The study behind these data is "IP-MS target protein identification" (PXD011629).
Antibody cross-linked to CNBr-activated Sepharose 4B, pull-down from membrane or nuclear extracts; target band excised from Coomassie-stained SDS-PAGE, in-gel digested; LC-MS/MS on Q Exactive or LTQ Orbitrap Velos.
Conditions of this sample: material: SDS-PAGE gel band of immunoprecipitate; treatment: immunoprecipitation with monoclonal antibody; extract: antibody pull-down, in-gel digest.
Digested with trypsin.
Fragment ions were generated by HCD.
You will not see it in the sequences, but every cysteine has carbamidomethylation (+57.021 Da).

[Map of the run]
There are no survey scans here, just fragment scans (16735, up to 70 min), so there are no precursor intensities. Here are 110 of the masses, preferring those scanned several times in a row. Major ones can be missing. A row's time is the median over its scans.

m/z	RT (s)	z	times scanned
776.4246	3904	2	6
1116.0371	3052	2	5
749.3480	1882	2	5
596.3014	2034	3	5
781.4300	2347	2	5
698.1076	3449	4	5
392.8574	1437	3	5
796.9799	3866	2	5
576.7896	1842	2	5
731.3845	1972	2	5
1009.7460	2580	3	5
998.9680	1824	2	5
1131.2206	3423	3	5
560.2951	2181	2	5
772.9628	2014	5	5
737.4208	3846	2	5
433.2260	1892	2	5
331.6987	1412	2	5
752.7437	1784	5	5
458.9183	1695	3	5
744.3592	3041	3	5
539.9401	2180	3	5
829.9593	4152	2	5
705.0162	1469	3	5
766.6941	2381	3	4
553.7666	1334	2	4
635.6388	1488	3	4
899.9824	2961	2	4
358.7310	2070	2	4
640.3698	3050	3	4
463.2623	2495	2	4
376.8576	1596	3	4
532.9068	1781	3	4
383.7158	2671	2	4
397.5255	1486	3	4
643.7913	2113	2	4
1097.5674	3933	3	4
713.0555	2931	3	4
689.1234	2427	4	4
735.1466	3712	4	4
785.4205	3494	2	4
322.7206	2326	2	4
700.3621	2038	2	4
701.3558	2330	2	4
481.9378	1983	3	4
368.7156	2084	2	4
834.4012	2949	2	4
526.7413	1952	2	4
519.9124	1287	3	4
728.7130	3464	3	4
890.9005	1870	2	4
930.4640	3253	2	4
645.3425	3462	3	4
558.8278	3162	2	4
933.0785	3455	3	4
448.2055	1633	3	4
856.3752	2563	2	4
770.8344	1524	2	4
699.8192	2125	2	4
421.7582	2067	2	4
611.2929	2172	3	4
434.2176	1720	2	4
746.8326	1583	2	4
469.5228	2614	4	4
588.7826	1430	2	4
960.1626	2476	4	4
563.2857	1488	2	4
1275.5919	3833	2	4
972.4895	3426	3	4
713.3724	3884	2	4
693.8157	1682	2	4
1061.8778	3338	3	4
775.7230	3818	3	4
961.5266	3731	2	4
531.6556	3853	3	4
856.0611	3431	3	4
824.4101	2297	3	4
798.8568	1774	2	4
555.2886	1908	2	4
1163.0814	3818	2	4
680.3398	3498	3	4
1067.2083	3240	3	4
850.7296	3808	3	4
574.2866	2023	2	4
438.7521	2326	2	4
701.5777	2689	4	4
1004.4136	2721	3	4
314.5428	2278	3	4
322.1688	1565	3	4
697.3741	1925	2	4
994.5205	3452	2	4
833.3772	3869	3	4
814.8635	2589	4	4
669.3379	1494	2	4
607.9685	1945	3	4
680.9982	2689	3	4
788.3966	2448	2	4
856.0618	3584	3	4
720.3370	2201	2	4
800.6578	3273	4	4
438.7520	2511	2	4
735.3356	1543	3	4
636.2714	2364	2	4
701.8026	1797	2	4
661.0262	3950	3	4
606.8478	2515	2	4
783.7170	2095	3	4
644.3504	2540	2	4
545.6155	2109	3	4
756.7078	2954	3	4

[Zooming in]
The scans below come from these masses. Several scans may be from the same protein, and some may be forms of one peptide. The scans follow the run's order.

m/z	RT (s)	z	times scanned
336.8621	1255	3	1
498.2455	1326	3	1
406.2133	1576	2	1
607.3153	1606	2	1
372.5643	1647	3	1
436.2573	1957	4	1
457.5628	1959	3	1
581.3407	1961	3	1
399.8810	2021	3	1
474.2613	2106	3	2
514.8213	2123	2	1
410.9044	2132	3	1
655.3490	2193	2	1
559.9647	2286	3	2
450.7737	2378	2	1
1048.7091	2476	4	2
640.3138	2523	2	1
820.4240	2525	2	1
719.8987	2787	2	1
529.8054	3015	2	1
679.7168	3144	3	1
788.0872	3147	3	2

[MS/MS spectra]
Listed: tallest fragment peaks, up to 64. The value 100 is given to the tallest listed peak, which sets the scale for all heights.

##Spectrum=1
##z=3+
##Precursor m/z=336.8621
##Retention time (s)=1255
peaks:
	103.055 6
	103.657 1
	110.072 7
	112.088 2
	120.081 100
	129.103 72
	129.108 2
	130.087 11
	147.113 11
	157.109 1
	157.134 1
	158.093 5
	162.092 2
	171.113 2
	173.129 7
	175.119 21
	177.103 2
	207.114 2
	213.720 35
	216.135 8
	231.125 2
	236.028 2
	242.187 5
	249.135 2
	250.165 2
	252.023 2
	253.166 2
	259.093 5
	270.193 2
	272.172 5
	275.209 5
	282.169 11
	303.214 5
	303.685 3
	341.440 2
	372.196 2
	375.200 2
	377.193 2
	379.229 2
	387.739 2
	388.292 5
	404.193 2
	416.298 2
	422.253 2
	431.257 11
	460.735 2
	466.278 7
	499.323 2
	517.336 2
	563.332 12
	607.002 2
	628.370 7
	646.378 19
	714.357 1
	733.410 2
Leading candidate: FSKEELKK
Probability correct: 99%
Peak annotations:
- 120.081: immonium F
- 129.103: y1-H2O
- 130.087: y1-NH3
- 147.113: y1
- 207.114: a2
- 216.135: internal SK
- 242.187: internal LK
- 250.165: y4-H2O(2+)
- 259.093: internal EE
- 275.209: y2
- 379.229: y6-NH3(2+)
- 387.739: y6(2+)
- 388.292: y3
- 422.253: y7-H2O(2+)
- 431.257: y7(2+)
- 499.323: y4-H2O
- 517.336: y4
- 628.370: y5-H2O
- 646.378: y5

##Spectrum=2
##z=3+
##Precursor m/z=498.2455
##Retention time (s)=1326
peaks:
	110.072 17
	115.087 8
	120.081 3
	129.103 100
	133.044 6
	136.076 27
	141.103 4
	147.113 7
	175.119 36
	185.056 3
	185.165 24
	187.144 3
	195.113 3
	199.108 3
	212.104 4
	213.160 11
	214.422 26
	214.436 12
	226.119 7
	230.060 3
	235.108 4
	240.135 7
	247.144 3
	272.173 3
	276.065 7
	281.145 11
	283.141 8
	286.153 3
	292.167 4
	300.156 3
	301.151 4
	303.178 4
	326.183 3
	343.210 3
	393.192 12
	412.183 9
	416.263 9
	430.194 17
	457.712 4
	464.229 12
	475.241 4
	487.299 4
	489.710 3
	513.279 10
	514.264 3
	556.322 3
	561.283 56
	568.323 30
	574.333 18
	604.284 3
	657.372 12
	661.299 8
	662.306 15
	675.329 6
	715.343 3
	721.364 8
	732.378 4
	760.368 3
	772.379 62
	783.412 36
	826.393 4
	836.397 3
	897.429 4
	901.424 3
Leading candidate: YKGDKEPNPASMR
Probability correct: 99%
Peak annotations:
- 136.076: immonium Y
- 175.119: y1
- 281.145: y5(2+)
- 283.141: internal NPA
- 292.167: b2
- 301.151: internal KGD
- 393.192: y3
- 430.194: internal GDKE
- 464.229: y4
- 561.283: y5
- 675.329: y6
- 772.379: y7
- 901.424: y8

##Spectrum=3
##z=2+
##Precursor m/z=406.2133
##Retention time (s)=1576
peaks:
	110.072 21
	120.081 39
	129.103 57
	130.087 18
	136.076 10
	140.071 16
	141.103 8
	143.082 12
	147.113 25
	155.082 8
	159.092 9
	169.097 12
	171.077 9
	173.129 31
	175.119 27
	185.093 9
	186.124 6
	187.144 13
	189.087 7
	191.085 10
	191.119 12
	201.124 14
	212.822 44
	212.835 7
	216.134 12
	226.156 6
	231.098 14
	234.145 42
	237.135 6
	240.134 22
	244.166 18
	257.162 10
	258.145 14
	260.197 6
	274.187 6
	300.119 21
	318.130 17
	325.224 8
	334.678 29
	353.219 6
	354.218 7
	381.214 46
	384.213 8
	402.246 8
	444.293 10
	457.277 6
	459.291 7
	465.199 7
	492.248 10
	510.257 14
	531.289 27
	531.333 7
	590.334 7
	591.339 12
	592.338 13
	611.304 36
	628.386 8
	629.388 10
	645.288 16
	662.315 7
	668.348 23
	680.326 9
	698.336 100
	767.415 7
Leading candidate: ISTEFSK
Probability correct: 99%
Peak annotations:
- 120.081: immonium F
- 129.103: y1-H2O
- 130.087: y1-NH3
- 147.113: y1
- 173.129: a2
- 201.124: b2
- 216.134: y2-H2O
- 234.145: y2
- 300.119: internal STE-H2O
- 318.130: internal STE
- 381.214: y3
- 465.199: internal STEF
- 492.248: y4-H2O
- 510.257: y4
- 611.304: y5
- 680.326: y6-H2O
- 698.336: y6

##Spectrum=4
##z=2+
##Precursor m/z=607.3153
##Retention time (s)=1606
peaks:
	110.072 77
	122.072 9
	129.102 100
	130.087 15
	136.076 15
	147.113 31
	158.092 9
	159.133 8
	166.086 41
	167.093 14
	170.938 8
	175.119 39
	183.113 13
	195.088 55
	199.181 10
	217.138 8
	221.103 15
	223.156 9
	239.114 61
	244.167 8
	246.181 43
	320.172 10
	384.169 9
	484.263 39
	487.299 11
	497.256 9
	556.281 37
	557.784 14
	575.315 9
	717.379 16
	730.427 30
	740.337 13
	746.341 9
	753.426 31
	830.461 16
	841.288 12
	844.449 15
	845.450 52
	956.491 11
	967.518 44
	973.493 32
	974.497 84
Leading candidate: VM[+15.9949]HLQDVEVK
Probability correct: 99%
Peak annotations:
- 110.072: immonium H
- 129.102: y1-H2O
- 130.087: y1-NH3
- 147.113: y1
- 183.113: b2-CH4SO
- 246.181: y2
- 320.172: b3-CH4SO
- 384.169: b3
- 484.263: y8(2+)
- 497.256: b4
- 557.784: y9(2+)
- 575.315: parent-CH4SO(2+)
- 717.379: y6
- 740.337: b6
- 830.461: y7
- 967.518: y8

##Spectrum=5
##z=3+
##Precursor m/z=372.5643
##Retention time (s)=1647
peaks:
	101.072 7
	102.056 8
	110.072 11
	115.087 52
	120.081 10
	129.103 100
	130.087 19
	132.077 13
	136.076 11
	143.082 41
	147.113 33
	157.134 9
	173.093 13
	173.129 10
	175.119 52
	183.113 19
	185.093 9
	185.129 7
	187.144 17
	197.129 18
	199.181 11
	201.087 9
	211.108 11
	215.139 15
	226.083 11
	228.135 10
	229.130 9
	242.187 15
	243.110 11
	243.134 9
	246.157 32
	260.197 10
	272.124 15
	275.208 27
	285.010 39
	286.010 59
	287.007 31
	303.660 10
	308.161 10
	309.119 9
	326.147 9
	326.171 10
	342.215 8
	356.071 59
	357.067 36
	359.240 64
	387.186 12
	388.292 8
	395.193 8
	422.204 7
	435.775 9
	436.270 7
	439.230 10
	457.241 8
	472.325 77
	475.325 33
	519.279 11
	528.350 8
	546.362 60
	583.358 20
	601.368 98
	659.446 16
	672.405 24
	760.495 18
Leading candidate: LNQTIASLKK
Probability correct: 99%
Peak annotations:
- 101.072: immonium Q
- 129.103: y1-H2O
- 130.087: y1-NH3
- 147.113: y1
- 211.108: b2-NH3
- 228.135: b2
- 275.208: y2
- 388.292: y3
- 435.775: y8-H2O(2+)
- 436.270: y8-NH3(2+)
- 439.230: b4-H2O
- 457.241: b4
- 475.325: y4
- 528.350: y5-H2O
- 546.362: y5
- 659.446: y6
- 760.495: y7

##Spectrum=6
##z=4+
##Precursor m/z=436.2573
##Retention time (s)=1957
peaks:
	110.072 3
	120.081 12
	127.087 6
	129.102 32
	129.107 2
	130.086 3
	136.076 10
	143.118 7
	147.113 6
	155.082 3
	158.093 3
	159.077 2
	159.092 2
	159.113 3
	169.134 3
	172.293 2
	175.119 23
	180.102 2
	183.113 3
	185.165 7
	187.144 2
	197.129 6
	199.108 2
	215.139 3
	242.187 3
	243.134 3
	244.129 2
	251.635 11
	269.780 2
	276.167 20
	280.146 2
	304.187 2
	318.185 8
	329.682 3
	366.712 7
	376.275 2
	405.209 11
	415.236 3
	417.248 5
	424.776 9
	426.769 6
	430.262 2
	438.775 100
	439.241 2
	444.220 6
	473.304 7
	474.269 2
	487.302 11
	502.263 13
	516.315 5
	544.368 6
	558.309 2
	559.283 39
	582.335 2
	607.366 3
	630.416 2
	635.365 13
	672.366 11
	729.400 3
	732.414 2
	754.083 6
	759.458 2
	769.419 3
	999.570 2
Leading candidate: KLPQGRPVPPLGPETR
Probability correct: 99%
Peak annotations:
- 127.087: internal GP-CO
- 155.082: internal GP
- 158.093: y1-NH3
- 169.134: internal PV-CO
- 175.119: y1
- 197.129: internal PV
- 242.187: b2
- 251.635: y4(2+)
- 276.167: y2
- 280.146: y5(2+)
- 405.209: y3
- 430.262: b8-NH3(2+)
- 438.775: b8(2+)
- 439.241: internal PQGR
- 474.269: y9-H2O(2+)
- 487.302: b9(2+)
- 502.263: y4
- 559.283: y5
- 635.365: internal PQGRPV
- 672.366: y6
- 759.458: b7-H2O
- 769.419: y7

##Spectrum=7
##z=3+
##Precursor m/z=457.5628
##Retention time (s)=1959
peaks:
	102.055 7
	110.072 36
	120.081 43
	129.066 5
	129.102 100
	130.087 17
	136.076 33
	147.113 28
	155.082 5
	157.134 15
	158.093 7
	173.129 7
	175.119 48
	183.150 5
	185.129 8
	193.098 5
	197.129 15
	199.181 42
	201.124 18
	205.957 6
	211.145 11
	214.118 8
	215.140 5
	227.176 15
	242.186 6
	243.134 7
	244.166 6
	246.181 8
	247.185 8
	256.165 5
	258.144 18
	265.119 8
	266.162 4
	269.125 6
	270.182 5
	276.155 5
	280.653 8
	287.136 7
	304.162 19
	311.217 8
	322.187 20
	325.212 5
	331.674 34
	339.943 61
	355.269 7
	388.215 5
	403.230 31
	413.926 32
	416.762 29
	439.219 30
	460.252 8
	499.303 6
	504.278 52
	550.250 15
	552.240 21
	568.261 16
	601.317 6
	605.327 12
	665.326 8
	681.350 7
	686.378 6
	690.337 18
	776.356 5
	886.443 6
Leading candidate: HKGYGFIEYEK
Probability correct: 98%
Peak annotations:
- 102.055: immonium E
- 110.072: immonium H
- 120.081: immonium F
- 129.102: y1-H2O
- 130.087: y1-NH3
- 136.076: immonium Y
- 147.113: y1
- 258.144: y2-H2O
- 266.162: b2
- 276.155: y2
- 439.219: y3
- 550.250: y4-H2O
- 568.261: y4
- 681.350: y5
- 690.337: b6
Probable co-eluting peptide: LKLIANNTTVER [z=3] - y1 175.119, b2 242.186, y2 304.162, b3 355.269, y3 403.230, y4 504.278, y5 605.327

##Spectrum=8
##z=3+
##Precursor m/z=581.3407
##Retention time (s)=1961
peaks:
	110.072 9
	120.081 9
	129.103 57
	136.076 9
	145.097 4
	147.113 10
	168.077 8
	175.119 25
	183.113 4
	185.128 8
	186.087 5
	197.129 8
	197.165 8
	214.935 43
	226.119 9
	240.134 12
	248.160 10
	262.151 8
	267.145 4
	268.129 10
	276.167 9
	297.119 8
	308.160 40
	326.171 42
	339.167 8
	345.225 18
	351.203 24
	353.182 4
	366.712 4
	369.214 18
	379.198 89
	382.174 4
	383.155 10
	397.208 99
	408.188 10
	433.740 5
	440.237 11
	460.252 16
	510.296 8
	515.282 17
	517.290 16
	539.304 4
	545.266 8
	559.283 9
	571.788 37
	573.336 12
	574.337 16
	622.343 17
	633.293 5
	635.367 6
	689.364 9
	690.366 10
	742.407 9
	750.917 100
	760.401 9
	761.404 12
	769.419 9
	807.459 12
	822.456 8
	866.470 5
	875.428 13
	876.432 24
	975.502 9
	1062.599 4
Same neutral mass as scan 6, at another charge and at about the same time. Recurring here: that scan's y1, y2, y5 and y7.
Leading candidate: KLPQGRPVPPLGPETR
Probability correct: 99%
Peak annotations:
- 175.119: y1
- 276.167: y2
- 433.740: y8(2+)
- 559.283: y5
- 742.407: y14-NH3(2+)
- 750.917: y14(2+)
- 769.419: y7
- 807.459: y15(2+)
- 866.470: y8
- 1062.599: y10

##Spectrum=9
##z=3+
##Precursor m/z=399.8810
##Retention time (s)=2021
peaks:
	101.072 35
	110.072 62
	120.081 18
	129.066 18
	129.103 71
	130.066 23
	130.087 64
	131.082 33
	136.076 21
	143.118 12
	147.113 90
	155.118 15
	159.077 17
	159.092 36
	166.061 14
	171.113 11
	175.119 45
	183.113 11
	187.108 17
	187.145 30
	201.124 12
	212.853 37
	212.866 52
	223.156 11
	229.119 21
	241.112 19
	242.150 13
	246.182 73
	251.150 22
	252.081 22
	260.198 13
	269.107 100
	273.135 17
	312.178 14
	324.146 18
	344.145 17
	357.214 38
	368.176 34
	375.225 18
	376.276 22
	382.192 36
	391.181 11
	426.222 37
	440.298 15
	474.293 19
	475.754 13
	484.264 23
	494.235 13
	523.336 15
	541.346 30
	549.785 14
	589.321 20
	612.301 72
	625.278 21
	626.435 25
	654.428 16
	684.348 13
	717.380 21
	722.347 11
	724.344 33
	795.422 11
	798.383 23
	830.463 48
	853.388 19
Relative to scan 4, this peptide measures about 15.99 Da lighter. Recurring here: that scan's y1, y2, y6, y7 and y8(2+). Moved by the same mass, divided by the ion's charge: scan 4's b3 to 368.176, b6 to 724.344, y9(2+) to 549.785.
Leading candidate: VMHLQDVEVK
Probability correct: 99%
Peak annotations:
- 101.072: immonium Q
- 110.072: immonium H
- 129.103: y1-H2O
- 130.087: y1-NH3
- 147.113: y1
- 246.182: y2
- 344.145: internal DVE
- 357.214: y3-H2O
- 368.176: b3
- 375.225: y3
- 382.192: internal MHL
- 474.293: y4
- 475.754: y8-NH3(2+)
- 484.264: y8(2+)
- 494.235: internal HLQD
- 549.785: y9(2+)
- 589.321: y5
- 717.380: y6
- 724.344: b6
- 830.463: y7

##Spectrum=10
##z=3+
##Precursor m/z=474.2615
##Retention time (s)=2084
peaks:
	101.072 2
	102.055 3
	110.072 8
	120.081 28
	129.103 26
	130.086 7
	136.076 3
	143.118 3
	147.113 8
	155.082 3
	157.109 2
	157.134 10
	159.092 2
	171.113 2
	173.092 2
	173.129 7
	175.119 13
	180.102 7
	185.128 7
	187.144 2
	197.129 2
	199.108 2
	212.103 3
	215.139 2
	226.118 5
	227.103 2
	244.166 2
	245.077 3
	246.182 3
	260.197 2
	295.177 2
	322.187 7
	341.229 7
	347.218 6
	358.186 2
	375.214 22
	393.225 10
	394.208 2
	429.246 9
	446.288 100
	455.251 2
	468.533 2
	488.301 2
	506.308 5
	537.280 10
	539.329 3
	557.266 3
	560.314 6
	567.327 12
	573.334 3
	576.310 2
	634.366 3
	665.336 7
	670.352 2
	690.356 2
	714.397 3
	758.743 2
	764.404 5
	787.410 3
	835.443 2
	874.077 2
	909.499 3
Leading candidate: ALKLCGSGGPPHVK
Probability correct: 70%
Peak annotations:
- 110.072: immonium H
- 129.103: y1-H2O
- 130.086: y1-NH3
- 147.113: y1
- 157.134: a2
- 185.128: b2
- 246.182: y2
- 322.187: b6(2+)
- 394.208: b8(2+)
- 560.314: y5-NH3
- 634.366: y6
- 787.410: b8
- 835.443: y9

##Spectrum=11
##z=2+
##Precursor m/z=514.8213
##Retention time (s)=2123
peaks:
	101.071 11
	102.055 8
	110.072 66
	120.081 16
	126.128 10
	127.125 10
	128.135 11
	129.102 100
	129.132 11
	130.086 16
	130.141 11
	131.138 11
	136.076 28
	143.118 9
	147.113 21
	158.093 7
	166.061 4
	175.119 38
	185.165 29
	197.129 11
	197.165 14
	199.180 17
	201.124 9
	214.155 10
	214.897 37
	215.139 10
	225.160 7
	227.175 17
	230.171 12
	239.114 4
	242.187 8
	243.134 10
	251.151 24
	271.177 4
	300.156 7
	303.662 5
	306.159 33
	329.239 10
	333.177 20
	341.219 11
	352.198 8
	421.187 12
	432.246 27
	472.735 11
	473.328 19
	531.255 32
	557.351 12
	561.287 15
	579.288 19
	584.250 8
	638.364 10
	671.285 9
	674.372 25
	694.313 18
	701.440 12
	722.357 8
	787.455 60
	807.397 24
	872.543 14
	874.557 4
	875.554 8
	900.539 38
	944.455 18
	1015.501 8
Leading candidate: KLILEVGEK
Probability correct: 99%
Peak annotations:
- 102.055: immonium E
- 129.102: y1-H2O
- 130.086: y1-NH3
- 147.113: y1
- 225.160: b2-NH3
- 242.187: b2
- 333.177: y3
- 432.246: y4
- 561.287: y5
- 674.372: y6
- 787.455: y7
- 900.539: y8

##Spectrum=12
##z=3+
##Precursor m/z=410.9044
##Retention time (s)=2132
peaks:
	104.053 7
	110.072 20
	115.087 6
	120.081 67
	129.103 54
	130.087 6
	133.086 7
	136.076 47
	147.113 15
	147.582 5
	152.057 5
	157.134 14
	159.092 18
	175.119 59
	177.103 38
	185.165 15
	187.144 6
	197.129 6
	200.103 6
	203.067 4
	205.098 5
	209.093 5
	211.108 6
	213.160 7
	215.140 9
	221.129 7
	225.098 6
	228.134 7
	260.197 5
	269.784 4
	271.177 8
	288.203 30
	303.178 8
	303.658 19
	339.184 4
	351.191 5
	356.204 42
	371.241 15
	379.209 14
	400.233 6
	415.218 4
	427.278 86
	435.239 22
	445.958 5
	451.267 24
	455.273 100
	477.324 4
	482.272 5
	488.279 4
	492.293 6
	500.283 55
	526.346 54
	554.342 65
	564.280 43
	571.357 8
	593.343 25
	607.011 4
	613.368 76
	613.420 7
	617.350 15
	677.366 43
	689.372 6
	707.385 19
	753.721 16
Leading candidate: RAAGVVLEM[+15.9949]IR
Probability correct: 99%
Peak annotations:
- 104.053: immonium M
- 175.119: y1
- 200.103: internal AAG
- 228.134: internal AGV
- 271.177: y2-NH3
- 288.203: y2
- 339.184: y5(2+)
- 356.204: b4
- 371.241: y3-CH4SO
- 427.278: a5
- 435.239: y3
- 455.273: b5
- 500.283: y4-CH4SO
- 526.346: a6
- 554.342: b6
- 564.280: y4
- 613.368: y5-CH4SO
- 677.366: y5

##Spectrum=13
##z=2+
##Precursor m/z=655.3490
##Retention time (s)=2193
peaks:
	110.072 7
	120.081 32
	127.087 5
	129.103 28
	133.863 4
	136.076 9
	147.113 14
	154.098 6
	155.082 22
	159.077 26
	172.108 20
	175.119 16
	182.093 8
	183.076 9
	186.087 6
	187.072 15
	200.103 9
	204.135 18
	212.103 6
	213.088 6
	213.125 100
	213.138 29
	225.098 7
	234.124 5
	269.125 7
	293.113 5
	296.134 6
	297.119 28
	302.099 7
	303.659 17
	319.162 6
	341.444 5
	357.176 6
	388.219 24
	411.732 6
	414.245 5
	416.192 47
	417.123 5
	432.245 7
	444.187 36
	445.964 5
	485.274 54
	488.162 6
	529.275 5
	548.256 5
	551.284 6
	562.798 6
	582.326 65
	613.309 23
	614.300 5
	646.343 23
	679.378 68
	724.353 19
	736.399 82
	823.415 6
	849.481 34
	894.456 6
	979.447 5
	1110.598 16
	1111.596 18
Leading candidate: QAGGFLGPPPPSGK
Probability correct: 99%
Peak annotations:
- 120.081: immonium F
- 127.087: internal GP-CO
- 129.103: y1-H2O
- 147.113: y1
- 155.082: internal GP
- 172.108: a2
- 182.093: b2-H2O
- 183.076: b2-NH3
- 186.087: internal AGG
- 200.103: b2
- 204.135: y2
- 296.134: b4-H2O
- 297.119: b4-NH3
- 388.219: y4
- 444.187: b5-NH3
- 485.274: y5
- 582.326: y6
- 613.309: b7-H2O
- 614.300: b7-NH3
- 646.343: parent-H2O(2+)
- 679.378: y7
- 736.399: y8
- 849.481: y9
- 1110.598: y12
- 1111.596: y12 M+1
Probable co-eluting peptide: DADDAVYELDGK [z=2] - b2 187.072, b3 302.099, y3 319.162, b4 417.123, y4 432.245, b5 488.162, y6 724.353, y7 823.415, y8 894.456

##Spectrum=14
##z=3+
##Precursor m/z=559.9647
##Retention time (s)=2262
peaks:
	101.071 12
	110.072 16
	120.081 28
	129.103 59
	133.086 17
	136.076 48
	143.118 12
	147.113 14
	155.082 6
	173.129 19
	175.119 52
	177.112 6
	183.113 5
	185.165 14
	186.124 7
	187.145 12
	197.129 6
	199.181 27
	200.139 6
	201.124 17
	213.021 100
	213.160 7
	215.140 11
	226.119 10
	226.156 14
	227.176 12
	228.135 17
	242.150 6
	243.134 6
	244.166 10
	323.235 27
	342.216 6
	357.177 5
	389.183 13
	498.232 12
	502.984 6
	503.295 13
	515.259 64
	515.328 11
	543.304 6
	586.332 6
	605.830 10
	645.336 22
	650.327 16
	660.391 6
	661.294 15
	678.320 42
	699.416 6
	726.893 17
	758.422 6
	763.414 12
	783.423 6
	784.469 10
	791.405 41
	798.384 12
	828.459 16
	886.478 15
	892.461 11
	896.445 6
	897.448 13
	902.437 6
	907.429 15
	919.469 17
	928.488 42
Leading candidate: no confident match
Part of the spectrum fits: LNELM[+15.9949]SQIR [z=2] - y1 175.119, b2 228.135, b3 357.177, y4 503.295, y5 650.327, y6 763.414, y7 892.461

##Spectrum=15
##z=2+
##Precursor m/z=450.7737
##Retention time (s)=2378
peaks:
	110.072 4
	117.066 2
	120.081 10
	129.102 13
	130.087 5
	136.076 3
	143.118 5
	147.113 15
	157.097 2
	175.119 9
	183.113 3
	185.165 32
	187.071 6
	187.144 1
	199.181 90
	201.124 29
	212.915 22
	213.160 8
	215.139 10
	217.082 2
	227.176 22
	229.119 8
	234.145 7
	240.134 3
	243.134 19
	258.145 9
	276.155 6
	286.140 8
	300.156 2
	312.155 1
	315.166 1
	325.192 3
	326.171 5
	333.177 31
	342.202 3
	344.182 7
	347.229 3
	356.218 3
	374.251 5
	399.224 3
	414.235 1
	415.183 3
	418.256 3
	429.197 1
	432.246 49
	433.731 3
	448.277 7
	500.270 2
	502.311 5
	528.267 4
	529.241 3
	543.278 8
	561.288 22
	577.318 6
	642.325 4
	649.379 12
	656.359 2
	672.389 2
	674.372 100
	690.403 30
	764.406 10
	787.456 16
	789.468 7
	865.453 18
Against scan 11, this peptide measures about 128.10 Da lighter. Shared peaks include scan 11's y1, y3, y4, y5, y6 and y7.
Leading candidate: LILEVGEK
Probability correct: 99%
Peak annotations:
- 129.102: y1-H2O
- 130.087: y1-NH3
- 147.113: y1
- 157.097: internal VG
- 187.071: internal GE
- 199.181: a2
- 201.124: internal EV-CO
- 215.139: internal LE-CO
- 227.176: b2
- 229.119: internal EV
- 243.134: internal LE
- 258.145: y2-H2O
- 276.155: y2
- 286.140: internal EVG
- 315.166: y3-H2O
- 333.177: y3
- 342.202: internal LEV
- 356.218: internal ILE
- 399.224: internal LEVG
- 414.235: y4-H2O
- 415.183: internal EVGE
- 432.246: y4
- 543.278: y5-H2O
- 561.288: y5
- 656.359: y6-H2O
- 674.372: y6
- 787.456: y7

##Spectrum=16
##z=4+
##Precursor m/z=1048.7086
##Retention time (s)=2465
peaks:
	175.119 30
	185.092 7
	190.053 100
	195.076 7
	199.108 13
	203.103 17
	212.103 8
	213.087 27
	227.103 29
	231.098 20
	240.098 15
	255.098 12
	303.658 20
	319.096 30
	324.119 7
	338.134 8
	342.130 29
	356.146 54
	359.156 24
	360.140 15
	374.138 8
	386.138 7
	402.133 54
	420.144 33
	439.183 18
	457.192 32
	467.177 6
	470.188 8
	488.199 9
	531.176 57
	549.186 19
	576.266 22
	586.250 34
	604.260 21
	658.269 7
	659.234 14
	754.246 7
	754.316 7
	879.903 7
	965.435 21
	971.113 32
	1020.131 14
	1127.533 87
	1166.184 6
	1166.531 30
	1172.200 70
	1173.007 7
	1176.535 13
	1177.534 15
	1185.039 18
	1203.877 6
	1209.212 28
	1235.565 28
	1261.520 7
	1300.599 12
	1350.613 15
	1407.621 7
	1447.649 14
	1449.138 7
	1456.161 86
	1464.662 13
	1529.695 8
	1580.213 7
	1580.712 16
Leading candidate: none found

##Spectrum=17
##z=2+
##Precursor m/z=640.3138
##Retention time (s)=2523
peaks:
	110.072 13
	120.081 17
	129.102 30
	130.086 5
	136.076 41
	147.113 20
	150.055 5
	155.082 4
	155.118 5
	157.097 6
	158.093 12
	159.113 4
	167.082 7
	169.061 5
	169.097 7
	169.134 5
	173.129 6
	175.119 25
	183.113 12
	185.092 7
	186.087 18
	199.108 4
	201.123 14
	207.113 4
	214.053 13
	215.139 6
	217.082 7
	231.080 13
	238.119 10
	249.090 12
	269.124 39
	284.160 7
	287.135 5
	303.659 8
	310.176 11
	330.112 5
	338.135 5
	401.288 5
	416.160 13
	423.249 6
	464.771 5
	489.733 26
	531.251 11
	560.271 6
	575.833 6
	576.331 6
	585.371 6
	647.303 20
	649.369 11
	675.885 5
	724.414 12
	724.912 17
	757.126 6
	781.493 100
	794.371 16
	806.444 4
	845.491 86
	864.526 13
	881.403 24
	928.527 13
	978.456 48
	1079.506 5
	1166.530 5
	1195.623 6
Leading candidate: ISTPSFSSYYK
Probability correct: 99%
Peak annotations:
- 120.081: immonium F
- 129.102: y1-H2O
- 130.086: y1-NH3
- 136.076: immonium Y
- 147.113: y1
- 173.129: a2
- 183.113: b2-H2O
- 201.123: b2
- 284.160: b3-H2O
- 310.176: y2
- 338.135: internal SSY
- 489.733: y8(2+)
- 531.251: y9-H2O(2+)
- 560.271: y4
- 647.303: y5
- 794.371: y6
- 881.403: y7
- 978.456: y8
- 1079.506: y9
- 1166.530: y10

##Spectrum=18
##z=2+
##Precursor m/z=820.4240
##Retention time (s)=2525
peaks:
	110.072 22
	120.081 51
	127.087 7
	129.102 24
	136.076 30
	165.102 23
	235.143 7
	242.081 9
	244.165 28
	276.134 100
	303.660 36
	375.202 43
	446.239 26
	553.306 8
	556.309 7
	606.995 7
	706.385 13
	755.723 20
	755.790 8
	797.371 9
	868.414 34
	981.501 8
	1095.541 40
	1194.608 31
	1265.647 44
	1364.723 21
Leading candidate: FQVAVNLAEDTAHPK
Probability correct: 99%
Peak annotations:
- 110.072: immonium H
- 120.081: immonium F
- 129.102: y1-H2O
- 244.165: y2
- 276.134: b2
- 375.202: b3
- 446.239: b4
- 553.306: y5
- 797.371: y7
- 868.414: y8
- 981.501: y9
- 1095.541: y10
- 1194.608: y11
- 1265.647: y12
- 1364.723: y13

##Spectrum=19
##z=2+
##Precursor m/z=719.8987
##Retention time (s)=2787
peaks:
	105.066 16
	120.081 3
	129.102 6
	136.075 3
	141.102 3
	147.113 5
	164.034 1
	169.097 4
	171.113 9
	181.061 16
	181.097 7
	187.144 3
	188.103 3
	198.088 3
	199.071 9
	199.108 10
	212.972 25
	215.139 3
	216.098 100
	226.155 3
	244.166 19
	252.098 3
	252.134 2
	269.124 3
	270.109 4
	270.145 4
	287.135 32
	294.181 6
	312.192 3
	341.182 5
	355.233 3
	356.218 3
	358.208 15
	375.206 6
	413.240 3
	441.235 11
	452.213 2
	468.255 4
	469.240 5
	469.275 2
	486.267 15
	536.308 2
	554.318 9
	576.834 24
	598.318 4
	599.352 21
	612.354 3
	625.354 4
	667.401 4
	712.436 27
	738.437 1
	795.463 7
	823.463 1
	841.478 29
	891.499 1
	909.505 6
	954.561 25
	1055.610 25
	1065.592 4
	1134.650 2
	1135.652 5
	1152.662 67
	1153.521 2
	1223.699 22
Leading candidate: SQAPTLELLQNPK
Probability correct: 99%
Peak annotations:
- 129.102: y1-H2O
- 141.102: internal AP-CO
- 147.113: y1
- 169.097: internal AP
- 171.113: internal PT-CO
- 181.097: internal PT-H2O
- 187.144: internal TL-CO
- 188.103: a2
- 198.088: b2-H2O
- 199.071: b2-NH3
- 199.108: internal PT
- 215.139: internal TL
- 216.098: b2
- 226.155: y2-H2O
- 244.166: y2
- 252.134: internal APT-H2O
- 269.124: b3-H2O
- 270.109: b3-NH3
- 270.145: internal APT
- 287.135: b3
- 294.181: internal PTL-H2O
- 312.192: internal PTL
- 341.182: y3-NH3
- 355.233: internal LLQ
- 356.218: internal LEL
- 358.208: y3
- 441.235: internal PTLE
- 468.255: y4-H2O
- 469.240: y4-NH3
- 469.275: y8-NH3(2+)
- 486.267: y4
- 554.318: internal PTLEL
- 576.834: y10(2+)
- 598.318: b6
- 599.352: y5
- 612.354: y11(2+)
- 667.401: internal PTLELL
- 712.436: y6
- 823.463: y7-H2O
- 841.478: y7
- 954.561: y8
- 1055.610: y9
- 1134.650: y10-H2O
- 1152.662: y10
- 1223.699: y11

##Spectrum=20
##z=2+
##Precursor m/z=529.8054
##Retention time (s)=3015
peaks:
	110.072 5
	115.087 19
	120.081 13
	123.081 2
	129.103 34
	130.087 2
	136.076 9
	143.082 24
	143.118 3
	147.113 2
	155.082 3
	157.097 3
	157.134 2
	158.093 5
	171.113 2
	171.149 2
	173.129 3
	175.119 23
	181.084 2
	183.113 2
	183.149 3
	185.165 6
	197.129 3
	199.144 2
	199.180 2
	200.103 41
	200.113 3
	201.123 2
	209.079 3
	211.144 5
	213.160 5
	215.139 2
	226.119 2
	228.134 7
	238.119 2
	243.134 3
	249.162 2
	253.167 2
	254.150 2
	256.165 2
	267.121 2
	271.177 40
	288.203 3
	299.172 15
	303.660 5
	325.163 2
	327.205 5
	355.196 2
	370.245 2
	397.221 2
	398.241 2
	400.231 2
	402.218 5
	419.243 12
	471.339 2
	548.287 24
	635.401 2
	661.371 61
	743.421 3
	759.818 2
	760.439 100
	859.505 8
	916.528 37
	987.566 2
Leading candidate: AAGVVLEMIR
Probability correct: 99%
Peak annotations:
- 115.087: a2
- 129.103: internal GV-CO
- 143.082: b2
- 157.097: internal GV
- 158.093: y1-NH3
- 171.149: internal VV-CO
- 175.119: y1
- 185.165: internal VL-CO
- 199.144: internal VV
- 200.103: b3
- 213.160: internal VL
- 215.139: internal LE-CO
- 228.134: internal AGV
- 243.134: internal LE
- 256.165: internal GVV
- 271.177: y2-NH3
- 288.203: y2
- 299.172: b4
- 327.205: internal AGVV
- 370.245: a5
- 398.241: b5
- 402.218: y3-NH3
- 419.243: y3
- 548.287: y4
- 661.371: y5
- 760.439: y6
- 859.505: y7
- 916.528: y8
- 987.566: y9

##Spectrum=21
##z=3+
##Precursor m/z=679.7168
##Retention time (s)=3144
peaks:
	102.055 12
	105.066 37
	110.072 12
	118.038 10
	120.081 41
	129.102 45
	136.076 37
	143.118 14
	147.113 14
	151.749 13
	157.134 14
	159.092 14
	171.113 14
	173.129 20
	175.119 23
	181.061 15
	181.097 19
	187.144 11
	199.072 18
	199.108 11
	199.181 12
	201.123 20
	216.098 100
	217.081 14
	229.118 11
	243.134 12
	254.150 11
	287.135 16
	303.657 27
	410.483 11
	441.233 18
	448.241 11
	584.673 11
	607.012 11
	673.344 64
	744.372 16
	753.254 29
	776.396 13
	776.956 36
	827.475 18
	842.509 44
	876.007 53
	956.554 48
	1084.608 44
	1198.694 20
Against scan 19, the neutral mass is about 598.35 Da heavier. Recurring here: that scan's b2 and b3. Shifted by that mass, divided by the ion's charge: that scan's y2 to 842.509 (y7 here), y3 to 956.554 (y8 here), y4 to 1084.608 (y9 here), y10(2+) to 876.007 (y15(2+) here).
Leading candidate: SQAPTLELLQNPKEVLTR
Probability correct: 90%
Peak annotations:
- 102.055: immonium E
- 175.119: y1
- 199.072: b2-NH3
- 216.098: b2
- 287.135: b3
- 441.233: internal PTLE
- 776.956: y13(2+)
- 827.475: y14(2+)
- 842.509: y7
- 876.007: y15(2+)
- 956.554: y8
- 1084.608: y9

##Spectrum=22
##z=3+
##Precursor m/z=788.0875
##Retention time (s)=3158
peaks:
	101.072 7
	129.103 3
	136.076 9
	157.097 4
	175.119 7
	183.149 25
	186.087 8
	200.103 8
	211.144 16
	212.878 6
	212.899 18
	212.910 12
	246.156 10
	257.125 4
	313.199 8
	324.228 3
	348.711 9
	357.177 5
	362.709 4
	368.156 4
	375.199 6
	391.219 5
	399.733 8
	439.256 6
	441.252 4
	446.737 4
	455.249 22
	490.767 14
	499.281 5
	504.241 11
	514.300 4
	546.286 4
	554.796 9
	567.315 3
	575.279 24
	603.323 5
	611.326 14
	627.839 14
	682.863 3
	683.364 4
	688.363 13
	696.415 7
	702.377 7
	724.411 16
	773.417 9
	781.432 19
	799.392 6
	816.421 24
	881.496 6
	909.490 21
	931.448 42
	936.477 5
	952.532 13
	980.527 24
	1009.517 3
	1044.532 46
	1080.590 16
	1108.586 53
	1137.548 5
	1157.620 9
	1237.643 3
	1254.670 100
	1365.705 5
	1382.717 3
Leading candidate: VGRPSNIGQAQPIIDQLAEEAR
Probability correct: 99%
Peak annotations:
- 101.072: immonium Q
- 129.103: a2
- 157.097: b2
- 175.119: y1
- 183.149: internal PI-CO
- 186.087: internal GQ
- 200.103: internal QA
- 211.144: internal PI
- 246.156: y2
- 257.125: internal GQA
- 313.199: b3
- 324.228: internal PII
- 357.177: internal IDQ
- 362.709: b7(2+)
- 375.199: y3
- 391.219: b8(2+)
- 439.256: internal PIID
- 446.737: b9-NH3(2+)
- 455.249: b9(2+)
- 490.767: b10(2+)
- 504.241: y4
- 546.286: b11-NH3(2+)
- 554.796: b11(2+)
- 567.315: internal PIIDQ
- 575.279: y5
- 603.323: b12(2+)
- 611.326: b6
- 627.839: y11(2+)
- 682.863: y12-H2O(2+)
- 683.364: y12-H2O(2+) M+1
- 688.363: y6
- 696.415: a7
- 724.411: b7
- 781.432: b8
- 799.392: y7-NH3
- 816.421: y7
- 881.496: a9
- 909.490: b9
- 931.448: y8
- 952.532: a10
- 980.527: b10
- 1044.532: y9
- 1080.590: a11
- 1108.586: b11
- 1157.620: y10
- 1237.643: y11-NH3
- 1254.670: y11
- 1365.705: y12-NH3
- 1382.717: y12
Probable co-eluting peptide: EHEKDPEM[+15.9949]LVDLQYSLANSYASTPELR [z=4] - y4 514.300, y6 702.377, y7 773.417, y8 936.477, y10 1137.548

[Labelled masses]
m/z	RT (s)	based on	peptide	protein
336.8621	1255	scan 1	FSKEELKK	CDC5L
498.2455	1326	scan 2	YKGDKEPNPASMR	RALGAPB
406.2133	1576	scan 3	ISTEFSK	TRIM4
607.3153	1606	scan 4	VM[+15.9949]HLQDVEVK	TRIM4
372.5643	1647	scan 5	LNQTIASLKK	TRIM4
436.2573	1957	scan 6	KLPQGRPVPPLGPETR	RALGAPB
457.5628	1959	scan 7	HKGYGFIEYEK	PUF60
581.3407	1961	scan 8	KLPQGRPVPPLGPETR	RALGAPB
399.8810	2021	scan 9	VMHLQDVEVK	TRIM4
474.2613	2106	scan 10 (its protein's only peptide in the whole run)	ALKLCGSGGPPHVK (uncertain)	usp43b, if the peptide is right (rests on one peptide)
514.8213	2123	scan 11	KLILEVGEK	TRIM4
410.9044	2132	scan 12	RAAGVVLEM[+15.9949]IR	RUVBL2
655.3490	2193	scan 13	QAGGFLGPPPPSGK	TMCO1
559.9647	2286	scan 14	no label	-
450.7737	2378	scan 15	LILEVGEK	TRIM4
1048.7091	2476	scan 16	no label	-
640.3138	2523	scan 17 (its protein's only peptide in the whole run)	ISTPSFSSYYK	DNAJC15 (rests on one peptide)
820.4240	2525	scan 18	FQVAVNLAEDTAHPK	TRIM4
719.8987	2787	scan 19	SQAPTLELLQNPK	TRIM4
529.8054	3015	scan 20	AAGVVLEMIR	RUVBL2
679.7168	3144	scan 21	SQAPTLELLQNPKEVLTR	TRIM4
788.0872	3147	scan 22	VGRPSNIGQAQPIIDQLAEEAR	PUF60

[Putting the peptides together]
- Scans 2, 6 and 8: 2 peptides of Ral GTPase-activating protein subunit beta (RALGAPB, Q86X10, Homo sapiens). These scans cover residues 882-894 and 1327-1342 of its 1494 residues.
- Scans 3, 4, 5, 9, 11, 15, 18, 19 and 21: 8 peptides of E3 ubiquitin-protein ligase TRIM4 (TRIM4, Q9C037, Homo sapiens). These scans cover residues 174-183, 199-205, 239-274 and 305-319 of its 500 residues.
- Scans 7 and 22: 2 peptides of Poly(U)-binding-splicing factor PUF60 (PUF60, Q9UHX1, Homo sapiens). These scans cover residues 202-223 and 266-276 of its 559 residues.
- Scans 12 and 20: 2 peptides of RuvB-like 2 (RUVBL2, Q9Y230, Homo sapiens). These scans cover residues 54-64 of its 463 residues.